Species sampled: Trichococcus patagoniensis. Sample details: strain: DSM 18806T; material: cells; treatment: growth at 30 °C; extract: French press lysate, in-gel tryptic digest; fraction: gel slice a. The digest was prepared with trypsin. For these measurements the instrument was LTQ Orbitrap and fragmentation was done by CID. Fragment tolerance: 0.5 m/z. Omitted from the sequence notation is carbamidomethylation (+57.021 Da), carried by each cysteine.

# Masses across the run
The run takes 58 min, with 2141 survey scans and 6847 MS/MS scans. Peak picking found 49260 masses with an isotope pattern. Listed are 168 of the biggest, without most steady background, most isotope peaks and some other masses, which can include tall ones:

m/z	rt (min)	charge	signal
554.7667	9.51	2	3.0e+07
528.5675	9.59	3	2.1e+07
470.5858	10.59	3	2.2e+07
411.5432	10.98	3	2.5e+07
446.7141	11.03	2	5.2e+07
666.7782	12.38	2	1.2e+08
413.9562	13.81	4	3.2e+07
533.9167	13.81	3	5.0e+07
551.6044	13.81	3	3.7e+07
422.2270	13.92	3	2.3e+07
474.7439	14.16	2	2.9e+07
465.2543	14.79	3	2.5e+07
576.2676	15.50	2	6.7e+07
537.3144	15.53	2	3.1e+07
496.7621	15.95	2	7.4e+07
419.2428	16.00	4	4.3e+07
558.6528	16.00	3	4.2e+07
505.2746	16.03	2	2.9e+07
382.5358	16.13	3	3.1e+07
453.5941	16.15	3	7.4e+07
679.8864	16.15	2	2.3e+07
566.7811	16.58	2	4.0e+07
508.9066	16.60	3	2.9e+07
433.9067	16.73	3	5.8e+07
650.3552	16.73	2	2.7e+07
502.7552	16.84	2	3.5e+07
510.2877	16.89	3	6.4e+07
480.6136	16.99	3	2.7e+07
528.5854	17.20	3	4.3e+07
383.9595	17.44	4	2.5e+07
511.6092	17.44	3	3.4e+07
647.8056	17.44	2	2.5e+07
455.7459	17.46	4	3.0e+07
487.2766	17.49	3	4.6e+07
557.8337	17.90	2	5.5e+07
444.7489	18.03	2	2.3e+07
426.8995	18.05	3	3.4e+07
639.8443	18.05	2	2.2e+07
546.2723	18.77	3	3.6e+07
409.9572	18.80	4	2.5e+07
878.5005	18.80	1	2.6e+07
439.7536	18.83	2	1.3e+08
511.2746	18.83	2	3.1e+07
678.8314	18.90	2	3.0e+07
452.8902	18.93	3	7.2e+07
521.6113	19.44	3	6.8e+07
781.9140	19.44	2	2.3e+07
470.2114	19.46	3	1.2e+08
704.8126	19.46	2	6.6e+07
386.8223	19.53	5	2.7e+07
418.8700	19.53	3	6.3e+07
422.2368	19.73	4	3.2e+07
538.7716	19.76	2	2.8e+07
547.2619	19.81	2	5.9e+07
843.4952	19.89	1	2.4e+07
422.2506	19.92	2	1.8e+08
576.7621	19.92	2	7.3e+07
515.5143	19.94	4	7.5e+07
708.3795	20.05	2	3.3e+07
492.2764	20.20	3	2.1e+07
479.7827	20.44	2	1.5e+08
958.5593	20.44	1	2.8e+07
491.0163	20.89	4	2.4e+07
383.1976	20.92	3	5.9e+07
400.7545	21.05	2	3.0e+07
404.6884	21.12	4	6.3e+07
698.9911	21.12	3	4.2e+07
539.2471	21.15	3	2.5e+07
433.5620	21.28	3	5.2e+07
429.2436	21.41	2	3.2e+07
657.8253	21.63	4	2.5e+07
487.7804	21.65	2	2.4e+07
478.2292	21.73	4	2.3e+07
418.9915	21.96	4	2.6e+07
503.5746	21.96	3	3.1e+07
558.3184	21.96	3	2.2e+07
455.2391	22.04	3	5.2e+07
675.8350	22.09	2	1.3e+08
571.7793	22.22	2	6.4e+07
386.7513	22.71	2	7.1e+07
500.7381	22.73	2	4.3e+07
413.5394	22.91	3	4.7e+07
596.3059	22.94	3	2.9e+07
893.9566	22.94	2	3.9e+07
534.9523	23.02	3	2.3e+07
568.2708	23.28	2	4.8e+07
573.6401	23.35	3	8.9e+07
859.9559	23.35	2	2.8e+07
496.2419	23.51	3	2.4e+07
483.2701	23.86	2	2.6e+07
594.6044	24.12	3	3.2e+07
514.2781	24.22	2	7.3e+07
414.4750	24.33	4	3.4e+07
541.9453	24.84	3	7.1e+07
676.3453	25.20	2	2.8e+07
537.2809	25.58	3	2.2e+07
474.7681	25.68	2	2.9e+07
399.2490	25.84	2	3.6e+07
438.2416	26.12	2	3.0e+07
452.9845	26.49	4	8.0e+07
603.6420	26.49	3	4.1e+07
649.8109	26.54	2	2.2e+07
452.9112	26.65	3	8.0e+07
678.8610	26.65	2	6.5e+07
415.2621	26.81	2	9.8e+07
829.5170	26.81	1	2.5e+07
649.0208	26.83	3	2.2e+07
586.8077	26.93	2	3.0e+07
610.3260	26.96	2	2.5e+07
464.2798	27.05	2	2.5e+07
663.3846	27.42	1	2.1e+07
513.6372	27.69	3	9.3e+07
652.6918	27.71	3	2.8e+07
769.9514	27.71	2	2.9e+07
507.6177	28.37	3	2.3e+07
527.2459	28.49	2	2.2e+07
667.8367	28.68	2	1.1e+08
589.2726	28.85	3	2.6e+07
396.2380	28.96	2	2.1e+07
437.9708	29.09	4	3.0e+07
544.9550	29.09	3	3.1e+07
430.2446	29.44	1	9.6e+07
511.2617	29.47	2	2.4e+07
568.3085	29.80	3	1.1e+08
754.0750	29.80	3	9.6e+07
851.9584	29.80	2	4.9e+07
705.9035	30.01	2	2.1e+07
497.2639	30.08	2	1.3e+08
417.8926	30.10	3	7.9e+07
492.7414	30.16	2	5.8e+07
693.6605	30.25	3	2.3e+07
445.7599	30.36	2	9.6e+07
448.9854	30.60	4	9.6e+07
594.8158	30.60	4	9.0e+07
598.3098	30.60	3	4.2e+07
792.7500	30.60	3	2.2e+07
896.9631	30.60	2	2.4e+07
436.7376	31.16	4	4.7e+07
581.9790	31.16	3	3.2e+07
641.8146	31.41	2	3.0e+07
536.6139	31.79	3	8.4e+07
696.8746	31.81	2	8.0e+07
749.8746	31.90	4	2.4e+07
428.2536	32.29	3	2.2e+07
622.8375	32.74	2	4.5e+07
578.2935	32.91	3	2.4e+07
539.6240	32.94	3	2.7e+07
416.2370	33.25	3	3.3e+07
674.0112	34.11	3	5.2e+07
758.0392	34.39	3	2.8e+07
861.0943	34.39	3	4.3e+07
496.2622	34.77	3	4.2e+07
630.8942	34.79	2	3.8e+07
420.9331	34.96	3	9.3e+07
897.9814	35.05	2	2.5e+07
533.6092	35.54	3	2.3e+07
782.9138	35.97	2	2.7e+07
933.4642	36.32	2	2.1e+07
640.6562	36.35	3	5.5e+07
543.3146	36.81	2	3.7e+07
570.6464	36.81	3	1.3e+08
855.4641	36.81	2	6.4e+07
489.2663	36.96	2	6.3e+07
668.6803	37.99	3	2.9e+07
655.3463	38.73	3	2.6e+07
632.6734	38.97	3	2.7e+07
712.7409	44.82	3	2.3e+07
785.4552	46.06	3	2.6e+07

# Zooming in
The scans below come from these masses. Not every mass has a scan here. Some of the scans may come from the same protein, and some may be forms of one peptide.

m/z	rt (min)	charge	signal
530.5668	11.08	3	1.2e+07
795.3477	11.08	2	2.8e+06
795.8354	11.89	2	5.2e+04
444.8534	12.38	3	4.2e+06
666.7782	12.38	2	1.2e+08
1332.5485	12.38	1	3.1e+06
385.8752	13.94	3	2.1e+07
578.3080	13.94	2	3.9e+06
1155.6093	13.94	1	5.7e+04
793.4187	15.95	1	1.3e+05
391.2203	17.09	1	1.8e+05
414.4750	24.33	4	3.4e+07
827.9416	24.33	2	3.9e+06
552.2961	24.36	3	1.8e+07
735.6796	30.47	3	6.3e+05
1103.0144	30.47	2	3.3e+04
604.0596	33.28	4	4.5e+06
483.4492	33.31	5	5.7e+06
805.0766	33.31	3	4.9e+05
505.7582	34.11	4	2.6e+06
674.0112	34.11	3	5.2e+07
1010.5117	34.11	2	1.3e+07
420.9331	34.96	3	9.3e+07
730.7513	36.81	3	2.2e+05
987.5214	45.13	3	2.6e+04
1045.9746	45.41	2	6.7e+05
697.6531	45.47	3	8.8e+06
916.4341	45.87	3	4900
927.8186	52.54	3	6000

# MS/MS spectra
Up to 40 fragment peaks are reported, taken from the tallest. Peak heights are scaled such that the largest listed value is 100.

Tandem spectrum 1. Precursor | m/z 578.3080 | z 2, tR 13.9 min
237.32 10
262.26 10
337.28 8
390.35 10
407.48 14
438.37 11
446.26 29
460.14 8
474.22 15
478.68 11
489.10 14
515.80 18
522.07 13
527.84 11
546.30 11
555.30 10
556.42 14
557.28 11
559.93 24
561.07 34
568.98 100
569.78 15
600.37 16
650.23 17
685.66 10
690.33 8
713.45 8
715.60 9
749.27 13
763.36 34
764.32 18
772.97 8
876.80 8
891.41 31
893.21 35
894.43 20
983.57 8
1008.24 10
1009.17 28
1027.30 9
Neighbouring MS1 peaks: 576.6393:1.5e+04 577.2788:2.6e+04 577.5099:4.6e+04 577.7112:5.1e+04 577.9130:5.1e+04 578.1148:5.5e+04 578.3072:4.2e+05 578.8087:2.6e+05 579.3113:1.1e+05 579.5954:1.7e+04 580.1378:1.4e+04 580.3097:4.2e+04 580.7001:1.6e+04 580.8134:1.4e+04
Best hit: TYKIKDMEK
Probability: 99%
Peak assignments: 446.26 -> y(7)^2, 489.10 -> b(4)-NH3, 522.07 -> y(4), 527.84 -> y(8)^2, 568.98 -> precursor-H2O^2, 650.23 -> y(5), 749.27 -> b(6), 763.36 -> y(6), 764.32 -> y(6) iso1, 891.41 -> y(7)

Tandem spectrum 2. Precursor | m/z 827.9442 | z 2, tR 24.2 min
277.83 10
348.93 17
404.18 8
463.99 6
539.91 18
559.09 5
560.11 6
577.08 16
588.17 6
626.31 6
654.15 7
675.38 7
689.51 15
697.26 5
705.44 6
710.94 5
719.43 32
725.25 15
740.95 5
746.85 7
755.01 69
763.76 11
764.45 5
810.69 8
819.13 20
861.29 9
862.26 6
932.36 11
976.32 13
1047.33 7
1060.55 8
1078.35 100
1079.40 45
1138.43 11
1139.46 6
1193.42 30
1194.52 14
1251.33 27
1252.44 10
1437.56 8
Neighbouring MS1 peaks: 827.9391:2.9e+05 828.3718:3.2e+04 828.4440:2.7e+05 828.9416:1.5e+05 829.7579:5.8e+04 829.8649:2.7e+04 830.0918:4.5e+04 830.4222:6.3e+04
Best hit: YNAIDPQKHALWAK
Probability: 99%
Peak assignments: 277.83 -> b(2), 348.93 -> b(3), 404.18 -> y(3), 539.91 -> y(9)^2, 559.09 -> b(5)-H2O, 560.11 -> b(5)-NH3, 577.08 -> b(5), 588.17 -> y(5), 626.31 -> b(11)^2, 654.15 -> y(11)^2, 689.51 -> y(12)^2, 719.43 -> b(12)^2, 725.25 -> y(6), 755.01 -> b(13)^2, 1078.35 -> y(9), 1079.40 -> y(9) iso1, 1138.43 -> b(10), 1139.46 -> b(10) iso1, 1193.42 -> y(10), 1194.52 -> y(10) iso1, 1251.33 -> b(11), 1252.44 -> b(11) iso1, 1437.56 -> b(12)

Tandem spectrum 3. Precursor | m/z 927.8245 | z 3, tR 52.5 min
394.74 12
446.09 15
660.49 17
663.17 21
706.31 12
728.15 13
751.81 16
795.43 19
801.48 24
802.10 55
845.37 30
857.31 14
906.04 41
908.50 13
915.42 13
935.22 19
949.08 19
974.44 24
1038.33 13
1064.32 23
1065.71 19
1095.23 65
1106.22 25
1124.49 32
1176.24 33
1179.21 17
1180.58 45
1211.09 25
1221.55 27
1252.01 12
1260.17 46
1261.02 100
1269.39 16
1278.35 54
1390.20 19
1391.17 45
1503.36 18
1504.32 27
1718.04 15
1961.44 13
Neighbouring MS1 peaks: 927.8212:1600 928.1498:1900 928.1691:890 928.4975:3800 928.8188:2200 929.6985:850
Best hit: YPLADYALTPDVAIVDPQFVYSVPK
Probability: 60%
Peak assignments: 660.49 -> b(12)^2, 802.10 -> b(15)^2, 1064.32 -> y(9), 1095.23 -> b(20)^2, 1176.24 -> b(21)^2, 1179.21 -> y(10), 1211.09 -> b(22)-H2O^2, 1252.01 -> y(23)-H2O^2, 1261.02 -> y(23)^2, 1269.39 -> b(23)^2, 1278.35 -> y(11), 1390.20 -> b(13), 1503.36 -> b(14)

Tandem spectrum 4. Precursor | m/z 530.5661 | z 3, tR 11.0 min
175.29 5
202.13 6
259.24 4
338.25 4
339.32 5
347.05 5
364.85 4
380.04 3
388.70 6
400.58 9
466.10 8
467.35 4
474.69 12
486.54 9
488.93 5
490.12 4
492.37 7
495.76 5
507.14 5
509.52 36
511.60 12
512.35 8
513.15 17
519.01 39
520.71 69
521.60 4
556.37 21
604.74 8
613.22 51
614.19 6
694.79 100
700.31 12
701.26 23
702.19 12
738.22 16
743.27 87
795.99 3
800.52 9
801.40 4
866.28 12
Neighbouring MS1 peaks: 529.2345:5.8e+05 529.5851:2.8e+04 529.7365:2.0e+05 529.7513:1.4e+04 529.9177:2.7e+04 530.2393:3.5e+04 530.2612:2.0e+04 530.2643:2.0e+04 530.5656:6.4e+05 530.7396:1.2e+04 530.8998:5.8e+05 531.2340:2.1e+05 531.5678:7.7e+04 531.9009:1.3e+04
Best hit: NSYNYGDQESREK
Probability: 99%
Peak assignments: 202.13 -> b(2), 347.05 -> b(3)-H2O, 388.70 -> y(6)^2, 474.69 -> y(8)^2, 519.01 -> y(4), 556.37 -> y(9)^2, 613.22 -> y(10)^2, 694.79 -> y(11)^2, 738.22 -> y(12)^2

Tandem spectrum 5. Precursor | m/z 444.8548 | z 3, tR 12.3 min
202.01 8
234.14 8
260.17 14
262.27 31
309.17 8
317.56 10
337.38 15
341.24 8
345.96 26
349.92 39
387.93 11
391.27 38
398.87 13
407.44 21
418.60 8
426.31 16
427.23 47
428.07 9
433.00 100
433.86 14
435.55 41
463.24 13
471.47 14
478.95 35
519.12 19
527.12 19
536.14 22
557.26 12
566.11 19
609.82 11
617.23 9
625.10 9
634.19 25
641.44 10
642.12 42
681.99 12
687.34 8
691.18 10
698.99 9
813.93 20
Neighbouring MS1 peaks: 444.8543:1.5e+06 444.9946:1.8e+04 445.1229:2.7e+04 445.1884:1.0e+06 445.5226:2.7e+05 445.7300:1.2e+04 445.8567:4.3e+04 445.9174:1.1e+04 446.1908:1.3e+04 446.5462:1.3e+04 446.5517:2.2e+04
Relative to scan 4, the neutral mass is about 257.13 Da lighter. The peaks in common include scan 4's b(2). Moved by the same mass, divided by the ion's charge: that scan's y(4) to 262.27 (y(2) here), y(6)^2 to 260.17 (y(4)^2 here), y(8)^2 to 345.96 (y(6)^2 here), y(11)^2 to 566.11 (y(9)^2 here), y(12)^2 to 609.82 (y(10)^2 here).
Best hit: NSYNYGDQESR
Probability: 99%
Peak assignments: 202.01 -> b(2), 260.17 -> y(4)^2, 262.27 -> y(2), 317.56 -> y(5)^2, 341.24 -> b(6)-H2O^2, 345.96 -> y(6)^2, 349.92 -> b(6)^2, 391.27 -> y(3), 407.44 -> b(7)^2, 418.60 -> y(7)-H2O^2, 427.23 -> y(7)^2, 471.47 -> b(8)^2, 478.95 -> b(4), 519.12 -> y(4), 527.12 -> b(9)-H2O^2, 536.14 -> b(9)^2, 566.11 -> y(9)^2, 609.82 -> y(10)^2, 634.19 -> y(5), 642.12 -> b(5), 691.18 -> y(6), 698.99 -> b(6)

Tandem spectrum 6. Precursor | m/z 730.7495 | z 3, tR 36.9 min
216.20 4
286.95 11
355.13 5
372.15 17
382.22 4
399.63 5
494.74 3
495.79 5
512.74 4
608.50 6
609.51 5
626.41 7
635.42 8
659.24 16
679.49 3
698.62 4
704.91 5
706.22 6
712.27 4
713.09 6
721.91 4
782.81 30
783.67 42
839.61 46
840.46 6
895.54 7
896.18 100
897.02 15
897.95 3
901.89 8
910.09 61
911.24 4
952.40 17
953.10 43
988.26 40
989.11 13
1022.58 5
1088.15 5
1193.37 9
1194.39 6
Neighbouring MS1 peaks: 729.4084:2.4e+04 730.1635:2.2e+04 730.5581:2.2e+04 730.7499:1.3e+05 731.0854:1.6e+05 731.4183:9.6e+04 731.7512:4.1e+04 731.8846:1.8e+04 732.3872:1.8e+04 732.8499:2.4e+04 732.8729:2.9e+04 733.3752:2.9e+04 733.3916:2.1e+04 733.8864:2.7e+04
Best hit: TNAILLPHIIRYNAIDPQK
Probability: 90%
Peak assignments: 216.20 -> b(2), 286.95 -> b(3), 355.13 -> y(3)-NH3, 372.15 -> y(3), 382.22 -> b(4)-H2O, 626.41 -> b(6), 635.42 -> y(16)^3, 659.24 -> y(17)^3, 782.81 -> y(13)^2, 839.61 -> y(14)^2, 896.18 -> y(15)^2, 910.09 -> b(16)^2, 952.40 -> y(16)^2, 988.26 -> y(17)^2, 1022.58 -> b(18)^2

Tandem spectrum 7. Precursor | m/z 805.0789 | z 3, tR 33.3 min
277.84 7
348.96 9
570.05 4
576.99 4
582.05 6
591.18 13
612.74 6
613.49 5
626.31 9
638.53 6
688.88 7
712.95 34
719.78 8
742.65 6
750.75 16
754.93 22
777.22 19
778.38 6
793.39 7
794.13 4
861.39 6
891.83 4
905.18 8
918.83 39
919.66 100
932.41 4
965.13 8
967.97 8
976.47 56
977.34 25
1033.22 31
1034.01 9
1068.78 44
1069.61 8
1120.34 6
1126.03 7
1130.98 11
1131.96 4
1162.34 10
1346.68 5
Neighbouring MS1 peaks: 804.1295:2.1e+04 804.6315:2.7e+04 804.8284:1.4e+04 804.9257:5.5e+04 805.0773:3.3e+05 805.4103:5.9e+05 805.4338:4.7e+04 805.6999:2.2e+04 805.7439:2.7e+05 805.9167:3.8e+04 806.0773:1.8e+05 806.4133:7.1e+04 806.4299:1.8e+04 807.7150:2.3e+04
Against scan 2, the neutral mass is about 758.34 Da heavier. Shared peaks include scan 2's b(2), b(3), b(5), b(11)^2, b(12)^2 and b(13)^2. Shifted by that mass, divided by the ion's charge: scan 2's y(3) to 1162.34 (y(8) here), y(5) to 1346.68 (y(10) here), y(9)^2 to 918.83 (y(14)^2 here), y(11)^2 to 1033.22 (y(16)^2 here), y(12)^2 to 1068.78 (y(17)^2 here).
Best hit: YNAIDPQKHALWAKYEYFR
Probability: 99%
Peak assignments: 277.84 -> b(2), 348.96 -> b(3), 576.99 -> b(5), 626.31 -> b(11)^2, 638.53 -> y(9)^2, 688.88 -> y(16)^3, 712.95 -> y(17)^3, 719.78 -> b(12)^2, 742.65 -> y(11)^2, 750.75 -> y(18)^3, 754.93 -> b(13)^2, 777.22 -> y(5), 778.38 -> y(5) iso1, 861.39 -> y(13)-H2O^2, 905.18 -> y(6), 918.83 -> y(14)^2, 965.13 -> b(16)^2, 976.47 -> y(15)^2 or y(7), 1033.22 -> y(16)^2, 1068.78 -> y(17)^2, 1162.34 -> y(8), 1346.68 -> y(10)

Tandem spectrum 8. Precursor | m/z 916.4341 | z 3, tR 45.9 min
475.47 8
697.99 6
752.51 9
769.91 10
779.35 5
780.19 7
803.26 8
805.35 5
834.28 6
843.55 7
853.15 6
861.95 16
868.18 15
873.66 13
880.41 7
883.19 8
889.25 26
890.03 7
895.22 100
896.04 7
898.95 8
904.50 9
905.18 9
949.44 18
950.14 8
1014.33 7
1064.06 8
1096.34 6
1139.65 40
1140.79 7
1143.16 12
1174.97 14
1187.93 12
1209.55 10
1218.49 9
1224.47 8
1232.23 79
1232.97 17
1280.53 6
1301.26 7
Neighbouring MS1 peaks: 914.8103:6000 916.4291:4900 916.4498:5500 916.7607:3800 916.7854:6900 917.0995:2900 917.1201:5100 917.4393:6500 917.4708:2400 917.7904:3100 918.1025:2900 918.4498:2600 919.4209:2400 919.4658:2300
Best hit: M[+15.9949]HNASTM[+15.9949]AGMAFANAFLGISHSIAHK
Probability: 60%
Could also be: M[+15.9949]HNASTMAGM[+15.9949]AFANAFLGISHSIAHK (prob. 35%)
Peak assignments under the best match: 475.47 -> y(9)^2, 697.99 -> y(13)^2, 769.91 -> b(15)^2, 779.35 -> y(7), 805.35 -> b(7), 843.55 -> b(16)^2, 898.95 -> y(17)-H2O^2, 905.18 -> a(9), 949.44 -> y(9), 1064.06 -> b(10), 1139.65 -> y(22)^2, 1174.97 -> y(23)^2, 1187.93 -> b(23)-H2O^2, 1209.55 -> y(11), 1232.23 -> y(24)^2, 1232.97 -> b(24)^2, 1280.53 -> y(12)

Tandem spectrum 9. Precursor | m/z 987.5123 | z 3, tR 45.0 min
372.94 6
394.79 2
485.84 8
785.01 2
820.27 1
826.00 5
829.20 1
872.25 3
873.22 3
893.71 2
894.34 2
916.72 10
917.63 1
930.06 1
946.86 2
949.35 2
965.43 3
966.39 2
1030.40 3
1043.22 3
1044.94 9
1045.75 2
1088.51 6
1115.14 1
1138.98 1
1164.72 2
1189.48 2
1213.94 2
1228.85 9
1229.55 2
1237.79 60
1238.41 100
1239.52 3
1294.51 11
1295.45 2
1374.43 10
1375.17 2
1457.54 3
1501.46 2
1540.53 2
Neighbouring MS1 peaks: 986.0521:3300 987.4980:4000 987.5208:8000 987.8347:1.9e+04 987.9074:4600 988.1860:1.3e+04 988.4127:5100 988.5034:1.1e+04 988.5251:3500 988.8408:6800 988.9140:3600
Best hit: LVCIPTTSGTGSEVTPFAVITDSETHIK
Probability: 99%
Peak assignments: 372.94 -> b(3), 485.84 -> b(4), 872.25 -> b(8), 894.34 -> y(16)^2, 916.72 -> y(26)^3, 1030.40 -> b(10), 1043.22 -> y(9), 1044.94 -> y(20)^2, 1088.51 -> y(21)^2, 1189.48 -> y(23)^2, 1228.85 -> y(24)-H2O^2, 1238.41 -> y(24)^2, 1294.51 -> y(25)^2, 1374.43 -> y(26)^2, 1457.54 -> y(13)

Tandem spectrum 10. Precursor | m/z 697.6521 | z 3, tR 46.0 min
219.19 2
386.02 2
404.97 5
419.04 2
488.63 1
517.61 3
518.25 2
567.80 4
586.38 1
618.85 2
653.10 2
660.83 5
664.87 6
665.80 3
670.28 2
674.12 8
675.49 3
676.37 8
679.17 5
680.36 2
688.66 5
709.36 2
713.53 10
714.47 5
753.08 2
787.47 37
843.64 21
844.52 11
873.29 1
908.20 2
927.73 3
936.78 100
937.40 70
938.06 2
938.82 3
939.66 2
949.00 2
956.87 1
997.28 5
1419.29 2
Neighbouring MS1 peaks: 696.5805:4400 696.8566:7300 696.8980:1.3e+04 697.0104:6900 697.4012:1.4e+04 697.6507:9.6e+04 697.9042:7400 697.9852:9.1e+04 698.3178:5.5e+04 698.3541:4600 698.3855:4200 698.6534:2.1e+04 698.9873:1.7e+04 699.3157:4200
Best hit: AM[+15.9949]WLFYEHPESDFFGAK
Probability: 99%
Peak assignments: 404.97 -> b(3), 518.25 -> b(4), 567.80 -> y(10)^2, 660.83 -> b(10)^2, 674.12 -> y(16)^3, 713.53 -> y(12)^2, 787.47 -> y(13)^2, 843.64 -> y(14)^2, 927.73 -> y(15)-H2O^2, 936.78 -> y(15)^2, 937.40 -> b(15)^2, 997.28 -> y(9)

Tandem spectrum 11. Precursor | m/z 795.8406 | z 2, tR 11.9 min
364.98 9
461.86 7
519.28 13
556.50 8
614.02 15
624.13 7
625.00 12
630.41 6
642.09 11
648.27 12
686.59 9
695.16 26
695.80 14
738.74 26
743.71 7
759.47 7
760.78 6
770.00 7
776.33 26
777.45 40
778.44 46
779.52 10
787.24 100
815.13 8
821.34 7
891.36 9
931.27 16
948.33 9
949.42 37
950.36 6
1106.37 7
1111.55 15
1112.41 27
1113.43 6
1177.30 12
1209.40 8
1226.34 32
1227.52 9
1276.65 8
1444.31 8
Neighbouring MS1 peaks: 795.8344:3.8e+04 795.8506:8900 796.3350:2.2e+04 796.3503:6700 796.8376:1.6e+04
Against scan 4, this peptide measures about 0.99 Da heavier. The peaks in common include that scan's y(4), y(9)^2 and y(11)^2.
Best hit: NSYNYGDQ[+0.9840]ESREK
Probability: 50%
Could also be: NSYN[+0.9840]YGDQESREK (prob. 25%)
Peak assignments under the best match: 364.98 -> b(3), 461.86 -> b(4)-NH3, 519.28 -> y(4), 556.50 -> y(9)^2, 614.02 -> y(10)^2 or a(5), 624.13 -> b(5)-H2O, 625.00 -> b(5)-NH3, 630.41 -> y(5)-H2O, 642.09 -> b(5), 648.27 -> y(5), 695.16 -> y(11)^2, 738.74 -> y(12)^2, 759.47 -> y(6)-H2O, 777.45 -> y(6), 787.24 -> precursor-H2O^2, 931.27 -> y(8)-H2O, 949.42 -> y(8), 950.36 -> y(8) iso1, 1112.41 -> y(9), 1113.43 -> y(9) iso1, 1209.40 -> y(10)-NH3, 1226.34 -> y(10), 1227.52 -> y(10) iso1, 1444.31 -> b(12)

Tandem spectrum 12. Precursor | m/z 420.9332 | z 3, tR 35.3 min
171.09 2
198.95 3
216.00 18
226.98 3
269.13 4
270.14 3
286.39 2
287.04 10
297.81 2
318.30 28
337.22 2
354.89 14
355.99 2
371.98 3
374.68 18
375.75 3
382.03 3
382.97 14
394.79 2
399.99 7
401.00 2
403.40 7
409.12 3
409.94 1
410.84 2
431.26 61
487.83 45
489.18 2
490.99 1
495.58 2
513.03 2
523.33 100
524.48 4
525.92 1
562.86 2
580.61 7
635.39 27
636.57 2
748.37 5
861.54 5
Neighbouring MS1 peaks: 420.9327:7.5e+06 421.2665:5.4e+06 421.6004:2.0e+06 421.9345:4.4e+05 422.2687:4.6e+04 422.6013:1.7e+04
Relative to scan 6, the neutral mass is about 929.45 Da lighter. Shared peaks include that scan's b(2) and b(3). Shifted by that mass, divided by the ion's charge: that scan's y(13)^2 to 318.30 (y(5)^2 here), y(14)^2 to 374.68 (y(6)^2 here), y(15)^2 to 431.26 (y(7)^2 here), y(16)^2 to 487.83 (y(8)^2 here), y(17)^2 to 523.33 (y(9)^2 here).
Best hit: TNAILLPHIIR
Probability: 99%
Peak assignments: 198.95 -> b(2)-NH3, 216.00 -> b(2), 269.13 -> b(3)-H2O, 287.04 -> b(3), 318.30 -> y(5)^2, 374.68 -> y(6)^2, 431.26 -> y(7)^2, 487.83 -> y(8)^2, 523.33 -> y(9)^2, 635.39 -> y(5), 636.57 -> y(5) iso1, 748.37 -> y(6), 861.54 -> y(7)

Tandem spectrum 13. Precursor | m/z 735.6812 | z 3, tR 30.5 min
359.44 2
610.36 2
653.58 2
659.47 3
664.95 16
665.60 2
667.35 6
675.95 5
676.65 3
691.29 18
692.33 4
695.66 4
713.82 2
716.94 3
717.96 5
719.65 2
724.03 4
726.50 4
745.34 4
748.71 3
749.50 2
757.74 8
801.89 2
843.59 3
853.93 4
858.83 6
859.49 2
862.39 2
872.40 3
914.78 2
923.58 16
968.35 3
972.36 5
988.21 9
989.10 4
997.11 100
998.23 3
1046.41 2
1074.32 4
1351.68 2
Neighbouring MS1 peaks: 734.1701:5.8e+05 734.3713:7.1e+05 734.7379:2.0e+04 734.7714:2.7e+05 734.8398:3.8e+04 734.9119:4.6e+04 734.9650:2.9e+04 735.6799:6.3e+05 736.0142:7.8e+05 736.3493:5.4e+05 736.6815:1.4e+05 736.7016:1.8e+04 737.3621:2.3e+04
Against scan 5, the neutral mass is about 872.48 Da heavier. Shared peaks include that scan's y(6). Moved by the same mass, divided by the ion's charge: that scan's b(2) to 1074.32 (b(9) here), b(4) to 1351.68 (b(11) here), b(9)^2 to 972.36 (b(16)^2 here), y(10)^2 to 1046.41 (y(17)^2 here).
Best hit: LVFENLRN[+0.9840]SYNYGDQESR
Probability: 85%
Could also be: LVFENLRNSYN[+0.9840]YGDQESR (prob. 10%)
Peak assignments under the best match: 664.95 -> y(16)^3, 691.29 -> y(6), 692.33 -> y(6) iso1, 745.34 -> y(12)^2, 757.74 -> b(12)^2, 858.83 -> y(14)^2, 872.40 -> b(7), 923.58 -> y(15)^2, 968.35 -> y(8), 972.36 -> b(16)^2, 988.21 -> y(16)-H2O^2 or y(16)-NH3^2, 997.11 -> y(16)^2, 1046.41 -> y(17)^2, 1074.32 -> b(9), 1351.68 -> b(11)

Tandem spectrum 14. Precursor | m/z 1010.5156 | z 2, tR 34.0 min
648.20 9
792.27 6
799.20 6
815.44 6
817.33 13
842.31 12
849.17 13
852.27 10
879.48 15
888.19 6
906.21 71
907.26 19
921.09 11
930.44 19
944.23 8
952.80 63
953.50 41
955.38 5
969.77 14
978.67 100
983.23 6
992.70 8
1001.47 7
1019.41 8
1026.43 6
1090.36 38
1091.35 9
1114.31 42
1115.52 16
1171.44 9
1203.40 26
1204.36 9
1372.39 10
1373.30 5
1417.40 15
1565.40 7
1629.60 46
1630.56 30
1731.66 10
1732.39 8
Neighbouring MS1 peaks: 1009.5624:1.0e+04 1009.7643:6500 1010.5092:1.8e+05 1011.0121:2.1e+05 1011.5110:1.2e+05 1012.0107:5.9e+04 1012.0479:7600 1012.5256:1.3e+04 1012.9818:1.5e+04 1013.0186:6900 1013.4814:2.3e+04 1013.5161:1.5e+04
Best hit: DFKPDTIIAIGGGSPM[+15.9949]DAAK
Probability: 99%
Peak assignments: 648.20 -> y(6), 792.27 -> y(8), 799.20 -> b(7)-H2O, 815.44 -> y(17)^2, 817.33 -> b(7), 849.17 -> y(9), 879.48 -> y(18)^2, 888.19 -> y(10)-H2O, 906.21 -> y(10), 907.26 -> y(10) iso1, 930.44 -> b(8), 952.80 -> y(19)^2, 983.23 -> b(9)-H2O, 1019.41 -> y(11), 1090.36 -> y(12), 1091.35 -> y(12) iso1, 1114.31 -> b(10), 1171.44 -> b(11), 1203.40 -> y(13), 1204.36 -> y(13) iso1, 1372.39 -> b(14), 1373.30 -> b(14) iso1, 1417.40 -> y(15), 1629.60 -> y(17), 1630.56 -> y(17) iso1, 1731.66 -> b(17)

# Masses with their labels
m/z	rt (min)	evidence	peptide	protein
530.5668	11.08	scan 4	NSYNYGDQESREK	Aldehyde-alcohol dehydrogenase (A0A2T5I843)
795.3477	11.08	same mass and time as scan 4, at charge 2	NSYNYGDQESREK	Aldehyde-alcohol dehydrogenase (A0A2T5I843)
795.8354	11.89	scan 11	NSYNYGDQ[+0.9840]ESREK (uncertain)	Aldehyde-alcohol dehydrogenase (A0A2T5I843), if the peptide is right
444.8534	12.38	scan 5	NSYNYGDQESR	Aldehyde-alcohol dehydrogenase (A0A2T5I843)
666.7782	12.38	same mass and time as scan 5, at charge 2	NSYNYGDQESR	Aldehyde-alcohol dehydrogenase (A0A2T5I843)
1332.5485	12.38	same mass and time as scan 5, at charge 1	NSYNYGDQESR	Aldehyde-alcohol dehydrogenase (A0A2T5I843)
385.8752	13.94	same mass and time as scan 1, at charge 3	TYKIKDMEK	Aldehyde-alcohol dehydrogenase (A0A2T5I843)
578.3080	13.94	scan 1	TYKIKDMEK	Aldehyde-alcohol dehydrogenase (A0A2T5I843)
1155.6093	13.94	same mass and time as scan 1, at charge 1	TYKIKDMEK	Aldehyde-alcohol dehydrogenase (A0A2T5I843)
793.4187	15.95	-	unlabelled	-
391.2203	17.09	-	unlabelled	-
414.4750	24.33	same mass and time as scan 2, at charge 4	YNAIDPQKHALWAK	Aldehyde-alcohol dehydrogenase (A0A2T5I843)
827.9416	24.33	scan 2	YNAIDPQKHALWAK	Aldehyde-alcohol dehydrogenase (A0A2T5I843)
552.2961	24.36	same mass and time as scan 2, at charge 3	YNAIDPQKHALWAK	Aldehyde-alcohol dehydrogenase (A0A2T5I843)
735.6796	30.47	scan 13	LVFENLRN[+0.9840]SYNYGDQESR (site uncertain)	Aldehyde-alcohol dehydrogenase (A0A2T5I843)
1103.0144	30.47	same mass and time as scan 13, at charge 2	LVFENLRN[+0.9840]SYNYGDQESR (site uncertain)	Aldehyde-alcohol dehydrogenase (A0A2T5I843)
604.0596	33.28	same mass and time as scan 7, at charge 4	YNAIDPQKHALWAKYEYFR	Aldehyde-alcohol dehydrogenase (A0A2T5I843)
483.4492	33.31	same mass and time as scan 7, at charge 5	YNAIDPQKHALWAKYEYFR	Aldehyde-alcohol dehydrogenase (A0A2T5I843)
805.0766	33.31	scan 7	YNAIDPQKHALWAKYEYFR	Aldehyde-alcohol dehydrogenase (A0A2T5I843)
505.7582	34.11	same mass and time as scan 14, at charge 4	DFKPDTIIAIGGGSPM[+15.9949]DAAK	Aldehyde-alcohol dehydrogenase (A0A2T5I843)
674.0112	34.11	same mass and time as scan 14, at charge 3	DFKPDTIIAIGGGSPM[+15.9949]DAAK	Aldehyde-alcohol dehydrogenase (A0A2T5I843)
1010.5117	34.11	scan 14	DFKPDTIIAIGGGSPM[+15.9949]DAAK	Aldehyde-alcohol dehydrogenase (A0A2T5I843)
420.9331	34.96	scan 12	TNAILLPHIIR	Aldehyde-alcohol dehydrogenase (A0A2T5I843)
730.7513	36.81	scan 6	TNAILLPHIIRYNAIDPQK	Aldehyde-alcohol dehydrogenase (A0A2T5I843)
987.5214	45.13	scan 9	LVCIPTTSGTGSEVTPFAVITDSETHIK	Aldehyde-alcohol dehydrogenase (A0A2T5I843)
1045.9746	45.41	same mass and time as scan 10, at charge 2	AM[+15.9949]WLFYEHPESDFFGAK	Aldehyde-alcohol dehydrogenase (A0A2T5I843)
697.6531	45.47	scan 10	AM[+15.9949]WLFYEHPESDFFGAK	Aldehyde-alcohol dehydrogenase (A0A2T5I843)
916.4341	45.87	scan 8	M[+15.9949]HNASTM[+15.9949]AGMAFANAFLGISHSIAHK (site uncertain)	Aldehyde-alcohol dehydrogenase (A0A2T5I843)
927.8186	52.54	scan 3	YPLADYALTPDVAIVDPQFVYSVPK (uncertain)	Aldehyde-alcohol dehydrogenase (A0A2T5I843), if the peptide is right

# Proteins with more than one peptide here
- Scans 1, 2, 4, 5, 6, 7, 8, 9, 10, 12, 13 and 14: 12 peptides of Aldehyde-alcohol dehydrogenase (C8U37_1337, A0A2T5I843). These scans cover residues 543-579, 589-597, 600-627, 689-734 and 746-775 of its 867 residues. Scans 3 and 11 may belong here too.